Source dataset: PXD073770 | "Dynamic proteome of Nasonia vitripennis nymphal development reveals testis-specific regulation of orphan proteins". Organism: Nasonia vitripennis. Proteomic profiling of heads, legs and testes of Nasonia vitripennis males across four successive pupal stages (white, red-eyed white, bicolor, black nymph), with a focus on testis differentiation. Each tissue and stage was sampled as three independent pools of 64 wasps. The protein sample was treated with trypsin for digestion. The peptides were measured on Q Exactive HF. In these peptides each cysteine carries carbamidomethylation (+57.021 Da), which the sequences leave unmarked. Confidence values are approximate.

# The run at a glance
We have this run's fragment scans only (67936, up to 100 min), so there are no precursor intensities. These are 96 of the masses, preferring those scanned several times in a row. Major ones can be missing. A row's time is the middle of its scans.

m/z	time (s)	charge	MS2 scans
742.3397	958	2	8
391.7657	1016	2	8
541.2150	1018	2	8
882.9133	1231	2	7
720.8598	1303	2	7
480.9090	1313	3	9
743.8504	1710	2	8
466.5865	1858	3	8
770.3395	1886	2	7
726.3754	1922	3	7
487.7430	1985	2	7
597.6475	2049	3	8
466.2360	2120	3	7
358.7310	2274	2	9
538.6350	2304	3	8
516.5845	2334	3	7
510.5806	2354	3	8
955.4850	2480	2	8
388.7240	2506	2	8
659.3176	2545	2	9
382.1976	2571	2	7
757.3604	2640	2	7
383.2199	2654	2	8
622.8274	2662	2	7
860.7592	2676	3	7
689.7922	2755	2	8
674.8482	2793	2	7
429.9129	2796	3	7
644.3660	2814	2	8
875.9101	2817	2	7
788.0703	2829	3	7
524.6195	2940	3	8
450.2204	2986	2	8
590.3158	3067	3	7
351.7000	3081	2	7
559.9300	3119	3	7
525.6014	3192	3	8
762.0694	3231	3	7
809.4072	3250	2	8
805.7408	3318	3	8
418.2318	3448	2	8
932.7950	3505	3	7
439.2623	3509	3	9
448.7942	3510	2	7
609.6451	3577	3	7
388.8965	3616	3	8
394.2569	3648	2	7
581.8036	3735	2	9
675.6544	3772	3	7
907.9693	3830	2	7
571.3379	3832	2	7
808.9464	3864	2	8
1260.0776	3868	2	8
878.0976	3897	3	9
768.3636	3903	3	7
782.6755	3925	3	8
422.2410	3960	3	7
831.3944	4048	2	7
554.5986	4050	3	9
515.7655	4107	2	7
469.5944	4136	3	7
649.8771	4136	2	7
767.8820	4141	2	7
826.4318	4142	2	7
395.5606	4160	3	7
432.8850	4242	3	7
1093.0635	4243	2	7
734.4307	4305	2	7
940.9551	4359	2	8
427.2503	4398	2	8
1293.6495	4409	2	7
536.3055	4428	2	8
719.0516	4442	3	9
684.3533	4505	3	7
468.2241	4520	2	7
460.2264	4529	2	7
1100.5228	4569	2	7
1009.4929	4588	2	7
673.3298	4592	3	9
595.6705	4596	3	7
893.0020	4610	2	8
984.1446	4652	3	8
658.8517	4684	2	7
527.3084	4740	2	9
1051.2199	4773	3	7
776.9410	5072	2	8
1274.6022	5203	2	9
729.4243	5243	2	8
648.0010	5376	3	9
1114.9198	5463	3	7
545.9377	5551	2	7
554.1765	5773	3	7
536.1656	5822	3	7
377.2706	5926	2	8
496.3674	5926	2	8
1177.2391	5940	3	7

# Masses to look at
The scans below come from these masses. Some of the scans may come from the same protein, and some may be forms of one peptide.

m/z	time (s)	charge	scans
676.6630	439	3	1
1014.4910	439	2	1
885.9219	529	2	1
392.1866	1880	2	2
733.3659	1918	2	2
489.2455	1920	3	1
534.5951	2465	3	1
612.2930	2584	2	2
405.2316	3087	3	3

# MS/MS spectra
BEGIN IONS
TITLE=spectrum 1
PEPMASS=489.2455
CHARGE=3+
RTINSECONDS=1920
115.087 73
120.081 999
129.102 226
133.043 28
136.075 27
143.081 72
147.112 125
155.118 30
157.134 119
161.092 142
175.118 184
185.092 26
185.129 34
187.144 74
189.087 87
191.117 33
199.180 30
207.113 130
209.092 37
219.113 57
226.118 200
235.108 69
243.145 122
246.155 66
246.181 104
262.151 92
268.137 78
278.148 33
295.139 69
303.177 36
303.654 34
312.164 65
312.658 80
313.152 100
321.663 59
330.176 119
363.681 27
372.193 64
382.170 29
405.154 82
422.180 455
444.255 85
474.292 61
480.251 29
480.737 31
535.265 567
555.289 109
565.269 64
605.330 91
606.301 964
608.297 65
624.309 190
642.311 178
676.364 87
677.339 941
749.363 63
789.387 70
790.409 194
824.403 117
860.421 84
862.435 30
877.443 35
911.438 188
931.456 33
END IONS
Sequences that fit:
  NKSPQSFAALCSR	confident, 99%
Labelled peaks: int AA-CO 115.087; F immonium 120.081; C(cam) immonium 133.043; int AA 143.081; int AL-CO 157.134; y1 175.118; int SP 185.092; int AL 185.129; int FA-CO 191.117; int SF-CO 207.113; int FA 219.113; b2-NH3 226.118; int SF 235.108; b2 243.145; y2 262.151; y4(2+) 268.137; b5(2+) 278.148; y5-NH3(2+) 295.139; y5(2+) 303.654; b3-H2O 312.164; b6-H2O(2+) 312.658; b3-NH3 313.152; b6(2+) 321.663; b3 330.176; y3-NH3 405.154; y3 422.180; y4 535.265; b5 555.289; y5 606.301; b6-H2O 624.309; y6 677.339; b7 789.387; y7 824.403; b8 860.421; y8 911.438; b9 931.456
Apparently also in the isolation window: TSNAMLDVK (2+), giving y1 147.112; b2 189.087; y2 246.181; y4 474.292; y5 605.330; y6 676.364; y7 790.409; y8 877.443

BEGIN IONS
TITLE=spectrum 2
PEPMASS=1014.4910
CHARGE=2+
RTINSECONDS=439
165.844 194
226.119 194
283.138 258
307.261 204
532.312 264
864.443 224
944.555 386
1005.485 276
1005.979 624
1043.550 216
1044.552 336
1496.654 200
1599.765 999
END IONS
Sequences that fit:
  (+42.01)-SGNKPQAQQQNASDQKEK	tentative, 60%
  another sequence or form	tentative, 40%
Labelled peaks: int PQ 226.119; y4 532.312; y15(2+) 864.443; p-H2O(2+) 1005.485; p-NH3(2+) 1005.979; b14 1496.654; y14 1599.765

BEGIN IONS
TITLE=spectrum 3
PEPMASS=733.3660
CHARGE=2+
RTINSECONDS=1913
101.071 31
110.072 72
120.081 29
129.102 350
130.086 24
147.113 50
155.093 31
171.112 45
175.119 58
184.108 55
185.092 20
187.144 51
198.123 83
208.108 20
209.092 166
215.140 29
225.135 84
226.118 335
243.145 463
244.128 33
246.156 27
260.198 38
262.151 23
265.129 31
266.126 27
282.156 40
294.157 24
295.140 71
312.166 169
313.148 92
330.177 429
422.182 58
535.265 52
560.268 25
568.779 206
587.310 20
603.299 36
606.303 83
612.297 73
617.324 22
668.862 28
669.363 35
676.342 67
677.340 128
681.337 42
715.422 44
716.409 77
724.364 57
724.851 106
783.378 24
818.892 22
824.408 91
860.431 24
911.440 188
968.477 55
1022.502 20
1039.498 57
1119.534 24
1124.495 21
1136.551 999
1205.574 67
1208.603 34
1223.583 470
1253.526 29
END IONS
The same neutral mass as scan 1, at another charge and at about the same time. Shared peaks include scan 1's y1, y2, y3, y4, y5, y6, y7 and y8.
Sequences that fit:
  NKSPQSFAALCSR	confident, 99%
Labelled peaks: Q immonium 101.071; F immonium 120.081; y1 175.119; int SP 185.092; b2-H2O 225.135; b2-NH3 226.118; b2 243.145; y2 262.151; b3-H2O 312.166; b3-NH3 313.148; b3 330.177; y3 422.182; y4 535.265; y10-NH3(2+) 560.268; y10(2+) 568.779; y5 606.303; y11(2+) 612.297; y12(2+) 676.342; y6 677.340; p-H2O(2+) 724.364; p-NH3(2+) 724.851; y7 824.408; b8 860.431; y8 911.440; y9 1039.498; y10-NH3 1119.534; y10 1136.551; y11-H2O 1205.574; y11 1223.583

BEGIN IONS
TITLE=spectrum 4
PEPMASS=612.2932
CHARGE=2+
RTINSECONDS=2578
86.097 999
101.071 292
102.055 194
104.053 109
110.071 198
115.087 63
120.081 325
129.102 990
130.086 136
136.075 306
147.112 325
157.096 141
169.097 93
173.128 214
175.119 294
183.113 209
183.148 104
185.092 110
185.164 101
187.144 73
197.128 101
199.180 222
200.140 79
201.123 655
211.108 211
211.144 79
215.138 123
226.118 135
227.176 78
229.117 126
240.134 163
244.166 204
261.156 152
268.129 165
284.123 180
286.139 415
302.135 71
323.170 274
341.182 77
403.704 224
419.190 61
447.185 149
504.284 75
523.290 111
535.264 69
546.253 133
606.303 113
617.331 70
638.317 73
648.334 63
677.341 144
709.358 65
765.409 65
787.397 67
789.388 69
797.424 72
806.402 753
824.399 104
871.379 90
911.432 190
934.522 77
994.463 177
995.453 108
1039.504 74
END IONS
Against scan 1, this peptide measures about 242.14 Da lighter. Shared peaks include that scan's y1, y4, y5, y6, y7 and y8.
Sequences that fit:
  SPQSFAALCSR	fairly confident, 95%
Labelled peaks: L/I immonium 86.097; Q immonium 101.071; F immonium 120.081; a2 157.096; y1 175.119; b2 185.092; y7-H2O(2+) 403.704; y4 535.264; y5 606.303; y6 677.341; y7-H2O 806.402; y7 824.399; y8 911.432; y9 1039.504
Apparently also in the isolation window: EVGMPADYVNK (2+), giving y1 147.112; b2 229.117; y2 261.156; b3 286.139; y4 523.290; y5 638.317; y9 994.463

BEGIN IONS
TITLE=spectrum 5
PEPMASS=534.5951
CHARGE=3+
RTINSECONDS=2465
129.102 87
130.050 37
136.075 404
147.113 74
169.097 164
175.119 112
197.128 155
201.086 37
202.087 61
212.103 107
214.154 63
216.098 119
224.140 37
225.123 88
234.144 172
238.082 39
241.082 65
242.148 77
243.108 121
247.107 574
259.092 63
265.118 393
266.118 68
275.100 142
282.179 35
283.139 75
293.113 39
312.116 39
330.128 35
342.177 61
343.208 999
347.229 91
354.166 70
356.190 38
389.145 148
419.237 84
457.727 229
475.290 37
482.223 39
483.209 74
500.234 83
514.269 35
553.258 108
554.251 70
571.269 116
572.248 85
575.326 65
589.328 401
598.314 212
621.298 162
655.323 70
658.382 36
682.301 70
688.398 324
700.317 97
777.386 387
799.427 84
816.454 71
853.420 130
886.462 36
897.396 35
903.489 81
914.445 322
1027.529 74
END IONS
Sequences that fit:
  EYNPAIHGVYDPAR	confident, 99%
Labelled peaks: Y immonium 136.075; int PA 169.097; y1 175.119; int NP 212.103; a2 265.118; b2-H2O 275.100; int PAI 282.179; int NPA 283.139; b2 293.113; y3 343.208; b3-H2O 389.145; int PAIH 419.237; y8(2+) 457.727; y9(2+) 514.269; int PAIHGV 575.326; y11(2+) 598.314; y5 621.298; y7 777.386; y8 914.445; y9 1027.529
Apparently also in the isolation window: QLEEAESQVNQLSK (3+), giving y1 147.113; y2 234.144; b2 242.148; y3 347.229; y4 475.290; b4 500.234; b5 571.269; y5 589.328; y6 688.398; b6 700.317; y7 816.454; y8 903.489

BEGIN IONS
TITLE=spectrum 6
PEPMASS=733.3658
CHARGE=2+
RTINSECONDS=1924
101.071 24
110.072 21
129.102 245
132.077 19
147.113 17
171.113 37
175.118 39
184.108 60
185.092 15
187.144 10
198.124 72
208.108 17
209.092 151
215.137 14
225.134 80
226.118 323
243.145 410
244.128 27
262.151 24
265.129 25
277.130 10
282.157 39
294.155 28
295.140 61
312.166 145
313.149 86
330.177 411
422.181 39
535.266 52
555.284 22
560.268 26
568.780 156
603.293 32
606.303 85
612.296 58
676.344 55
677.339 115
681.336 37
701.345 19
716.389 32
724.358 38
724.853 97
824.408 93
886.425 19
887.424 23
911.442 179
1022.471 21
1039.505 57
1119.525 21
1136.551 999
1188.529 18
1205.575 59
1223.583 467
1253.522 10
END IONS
The same precursor as scan 3 and at about the same time. The peaks in common include scan 3's y7, y8, y9, y10, y10(2+), y11, y11(2+) and y12(2+).
Sequences that fit:
  NKSPQSFAALCSR	confident, 99%
Labelled peaks: Q immonium 101.071; y1 175.118; int SP 185.092; b2-H2O 225.134; b2-NH3 226.118; b2 243.145; y2 262.151; b3-H2O 312.166; b3-NH3 313.149; b3 330.177; y3 422.181; y4 535.266; b5 555.284; y10-NH3(2+) 560.268; y10(2+) 568.780; y11-H2O(2+) 603.293; y5 606.303; y11(2+) 612.296; y12(2+) 676.344; y6 677.339; p-H2O(2+) 724.358; p-NH3(2+) 724.853; y7 824.408; y8 911.442; y9-NH3 1022.471; y9 1039.505; y10-NH3 1119.525; y10 1136.551; y11-H2O 1205.575; y11 1223.583

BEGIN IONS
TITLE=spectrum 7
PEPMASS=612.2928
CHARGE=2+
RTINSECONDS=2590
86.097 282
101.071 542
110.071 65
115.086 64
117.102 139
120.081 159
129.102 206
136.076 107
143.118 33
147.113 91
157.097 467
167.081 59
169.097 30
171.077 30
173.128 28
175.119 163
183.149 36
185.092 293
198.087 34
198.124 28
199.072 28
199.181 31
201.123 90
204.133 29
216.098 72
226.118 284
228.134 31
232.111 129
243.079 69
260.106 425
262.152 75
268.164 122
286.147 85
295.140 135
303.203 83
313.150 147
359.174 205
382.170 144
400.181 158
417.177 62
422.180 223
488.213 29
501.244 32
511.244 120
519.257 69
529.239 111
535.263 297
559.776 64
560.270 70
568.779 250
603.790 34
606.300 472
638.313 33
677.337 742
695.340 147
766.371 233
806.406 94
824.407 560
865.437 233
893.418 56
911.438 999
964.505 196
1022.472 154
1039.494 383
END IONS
Same precursor as scan 4 and at about the same time. The peaks in common include that scan's b2, y1, y4, y5, y6, y7, y8 and y9.
Sequences that fit:
  SPQSFAALCSR	confident, 99%
Labelled peaks: L/I immonium 86.097; Q immonium 101.071; F immonium 120.081; a2 157.097; b2-H2O 167.081; y1 175.119; b2 185.092; int QS-H2O 198.087; int PQ-CO 198.124; int QS 216.098; int PQ 226.118; y2 262.152; b3-H2O 295.140; b3 313.150; b4-H2O 382.170; b4 400.181; y3 422.180; y9-H2O(2+) 511.244; b5-H2O 529.239; y4 535.263; y10-H2O(2+) 559.776; y10-NH3(2+) 560.270; y10(2+) 568.779; y5 606.300; y6 677.337; y7 824.407; y8-H2O 893.418; y8 911.438; y9-NH3 1022.472; y9 1039.494
Apparently also in the isolation window: VCVVAGYGDVGK (2+), giving y1 147.113; y2 204.133; b2 260.106; y3 303.203; b3 359.174; y6 638.313; y8 766.371; y9 865.437; y10 964.505

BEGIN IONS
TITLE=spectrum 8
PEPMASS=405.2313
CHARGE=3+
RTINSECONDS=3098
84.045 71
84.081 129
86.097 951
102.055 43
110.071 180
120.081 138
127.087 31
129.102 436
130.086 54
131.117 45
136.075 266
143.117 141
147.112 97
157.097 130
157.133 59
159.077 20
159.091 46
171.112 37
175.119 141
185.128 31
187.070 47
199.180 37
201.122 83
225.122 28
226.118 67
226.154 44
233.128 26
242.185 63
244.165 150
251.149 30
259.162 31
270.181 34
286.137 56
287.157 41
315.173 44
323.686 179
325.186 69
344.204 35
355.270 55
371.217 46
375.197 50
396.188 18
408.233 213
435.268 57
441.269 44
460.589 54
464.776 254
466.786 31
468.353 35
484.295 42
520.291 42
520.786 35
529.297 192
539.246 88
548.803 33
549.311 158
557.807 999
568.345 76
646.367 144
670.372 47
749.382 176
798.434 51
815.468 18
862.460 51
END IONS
Sequences that fit:
  VGELGAWIGRR	confident, 99%
Labelled peaks: E-H2O immonium 84.045; L/I immonium 86.097; E immonium 102.055; a2 129.102; int LG-CO 143.117; b2 157.097; int GE-CO 159.077; W immonium 159.091; int LG 171.112; y1 175.119; int GE 187.070; b3 286.137; y5(2+) 344.204; y3-NH3 371.217; y7(2+) 408.233; y8(2+) 464.776; y4-NH3 484.295; b10(2+) 520.291; y9-NH3(2+) 520.786; y9(2+) 529.297; y10-H2O(2+) 548.803; y10(2+) 557.807; y5-NH3 670.372; y7-NH3 798.434; y7 815.468

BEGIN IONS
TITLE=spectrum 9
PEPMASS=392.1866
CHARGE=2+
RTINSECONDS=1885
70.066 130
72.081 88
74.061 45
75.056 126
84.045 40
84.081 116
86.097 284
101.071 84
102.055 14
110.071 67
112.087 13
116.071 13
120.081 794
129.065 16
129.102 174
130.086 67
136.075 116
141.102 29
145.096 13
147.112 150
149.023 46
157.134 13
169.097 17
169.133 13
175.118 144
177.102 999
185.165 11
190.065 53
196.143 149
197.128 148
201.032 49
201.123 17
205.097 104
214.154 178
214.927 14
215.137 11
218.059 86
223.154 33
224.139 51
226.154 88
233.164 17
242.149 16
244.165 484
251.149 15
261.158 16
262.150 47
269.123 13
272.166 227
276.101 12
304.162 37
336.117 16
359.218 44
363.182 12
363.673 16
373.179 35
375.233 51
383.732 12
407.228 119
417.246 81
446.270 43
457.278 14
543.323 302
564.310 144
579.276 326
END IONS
Sequences that fit:
  GFGDYPK	confident, 99%
Labelled peaks: P immonium 70.066; K-NH3 immonium 84.081; F immonium 120.081; y1-H2O 129.102; y1-NH3 130.086; Y immonium 136.075; y1 147.112; a2 177.102; b2 205.097; y2-H2O 226.154; y2 244.165; int GDY 336.117; y6(2+) 363.673; y3 407.228; y5 579.276

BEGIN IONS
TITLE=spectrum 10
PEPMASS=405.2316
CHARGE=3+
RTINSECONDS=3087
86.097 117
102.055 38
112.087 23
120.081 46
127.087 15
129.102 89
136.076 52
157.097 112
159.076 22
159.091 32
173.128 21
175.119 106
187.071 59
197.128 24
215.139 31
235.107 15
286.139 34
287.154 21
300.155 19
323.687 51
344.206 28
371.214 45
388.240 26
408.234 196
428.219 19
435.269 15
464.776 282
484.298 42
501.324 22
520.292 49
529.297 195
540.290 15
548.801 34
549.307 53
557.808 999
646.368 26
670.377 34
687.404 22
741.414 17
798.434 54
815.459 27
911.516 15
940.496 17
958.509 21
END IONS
Same precursor as scan 8 and at about the same time. The peaks in common include that scan's b10(2+), y1, y5(2+), y7, y7(2+), y8(2+), y9(2+) and y10(2+).
Sequences that fit:
  VGELGAWIGRR	confident, 99%
Labelled peaks: L/I immonium 86.097; E immonium 102.055; R-NH3 immonium 112.087; a2 129.102; b2 157.097; int GE-CO 159.076; W immonium 159.091; y1 175.119; int GE 187.071; b3 286.139; int GEL 300.155; y5(2+) 344.206; y3-NH3 371.214; y3 388.240; y7(2+) 408.234; y8(2+) 464.776; y4-NH3 484.298; y4 501.324; b10(2+) 520.292; y9(2+) 529.297; y10-H2O(2+) 548.801; y10(2+) 557.808; y5-NH3 670.377; y5 687.404; y6-NH3 741.414; y7-NH3 798.434; y7 815.459; y8-NH3 911.516

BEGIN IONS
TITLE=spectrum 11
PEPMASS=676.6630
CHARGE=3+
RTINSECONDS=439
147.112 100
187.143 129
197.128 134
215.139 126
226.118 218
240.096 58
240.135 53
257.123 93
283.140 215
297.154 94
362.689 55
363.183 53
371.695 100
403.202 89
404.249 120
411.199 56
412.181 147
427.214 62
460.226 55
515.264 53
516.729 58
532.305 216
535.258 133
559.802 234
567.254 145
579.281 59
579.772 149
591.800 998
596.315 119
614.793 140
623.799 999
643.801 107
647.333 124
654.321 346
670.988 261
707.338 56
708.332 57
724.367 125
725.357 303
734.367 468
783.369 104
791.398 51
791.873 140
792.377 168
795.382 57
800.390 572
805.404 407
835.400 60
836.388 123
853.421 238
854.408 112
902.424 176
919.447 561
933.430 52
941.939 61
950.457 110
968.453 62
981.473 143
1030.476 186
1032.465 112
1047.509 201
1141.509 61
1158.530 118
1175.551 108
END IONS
Sequences that fit:
  (+42.01)-SGNKPQAQQQNASDQKEK	confident, 99%
Labelled peaks: y1 147.112; int PQ 226.118; int QQ 257.123; int PQA 297.154; b7(2+) 363.183; y7(2+) 403.202; y3 404.249; b4-H2O 411.199; b4-NH3 412.181; b8(2+) 427.214; y8(2+) 460.226; y4 532.305; y10-H2O(2+) 579.281; y10-NH3(2+) 579.772; y11-NH3(2+) 643.801; y5 647.333; b6 654.321; p-NH3(3+) 670.988; b7-H2O 707.338; b7-NH3 708.332; b7 725.357; y6 734.367; y14-NH3(2+) 791.873; y14-NH3(2+) 13C 792.377; y14(2+) 800.390; y7 805.404; b8-H2O 835.400; b8-NH3 836.388; b8 853.421; y8-NH3 902.424; y8 919.447; b9 981.473; y9-NH3 1030.476; y9 1047.509; y10-NH3 1158.530; y10 1175.551

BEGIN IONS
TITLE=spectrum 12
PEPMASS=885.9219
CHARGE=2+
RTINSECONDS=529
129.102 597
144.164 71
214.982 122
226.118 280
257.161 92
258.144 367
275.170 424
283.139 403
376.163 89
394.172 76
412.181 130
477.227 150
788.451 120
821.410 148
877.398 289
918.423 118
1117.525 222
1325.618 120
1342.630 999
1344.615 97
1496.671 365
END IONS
Relative to scan 11, this peptide measures about 257.14 Da lighter. Moved by the same mass: that scan's y4 to 275.170 (y2 here), y6 to 477.227 (y4 here), y10 to 918.423 (y8 here).
Sequences that fit:
  (+42.01)-SGNKPQAQQQNASDQK	fairly confident, 90%
Labelled peaks: y1-H2O 129.102; int PQ 226.118; y2-H2O 257.161; y2-NH3 258.144; y2 275.170; b4-NH3 412.181; y4 477.227; y15(2+) 821.410; p-NH3(2+) 877.398; y8 918.423; y10 1117.525; y12-NH3 1325.618; y12 1342.630; b14 1496.671

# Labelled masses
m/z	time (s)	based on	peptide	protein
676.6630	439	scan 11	(+42.01)-SGNKPQAQQQNASDQKEK	U6 snRNA-associated Sm-like protein LSm7 (A0A7M7LK10)
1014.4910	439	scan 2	(+42.01)-SGNKPQAQQQNASDQKEK (uncertain)	U6 snRNA-associated Sm-like protein LSm7 (A0A7M7LK10), if the peptide is right
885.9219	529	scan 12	(+42.01)-SGNKPQAQQQNASDQK	U6 snRNA-associated Sm-like protein LSm7 (A0A7M7LK10)
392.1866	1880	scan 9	GFGDYPK	Mitochondrial hydrogen-transporting ATP synthase coupling factor F (B5U218)
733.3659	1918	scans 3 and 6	NKSPQSFAALCSR	Mitochondrial hydrogen-transporting ATP synthase coupling factor F (B5U218)
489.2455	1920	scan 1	NKSPQSFAALCSR	Mitochondrial hydrogen-transporting ATP synthase coupling factor F (B5U218)
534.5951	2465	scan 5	EYNPAIHGVYDPAR	Mitochondrial hydrogen-transporting ATP synthase coupling factor F (B5U218)
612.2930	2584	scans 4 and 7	SPQSFAALCSR	Mitochondrial hydrogen-transporting ATP synthase coupling factor F (B5U218)
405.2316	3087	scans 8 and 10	VGELGAWIGRR	Mitochondrial hydrogen-transporting ATP synthase coupling factor F (B5U218)

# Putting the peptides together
- Scans 1, 3, 4, 5, 6, 7, 8, 9 and 10: 5 peptides of Mitochondrial hydrogen-transporting ATP synthase coupling factor F (LOC100114299, B5U218). These scans cover residues 2-22 and 36-59 of its 107 residues.
- Scans 11 and 12: 2 peptides of U6 snRNA-associated Sm-like protein LSm7 (100114792, A0A7M7LK10). These scans cover residues 2-19 of its 115 residues. Scan 2 may belong here too.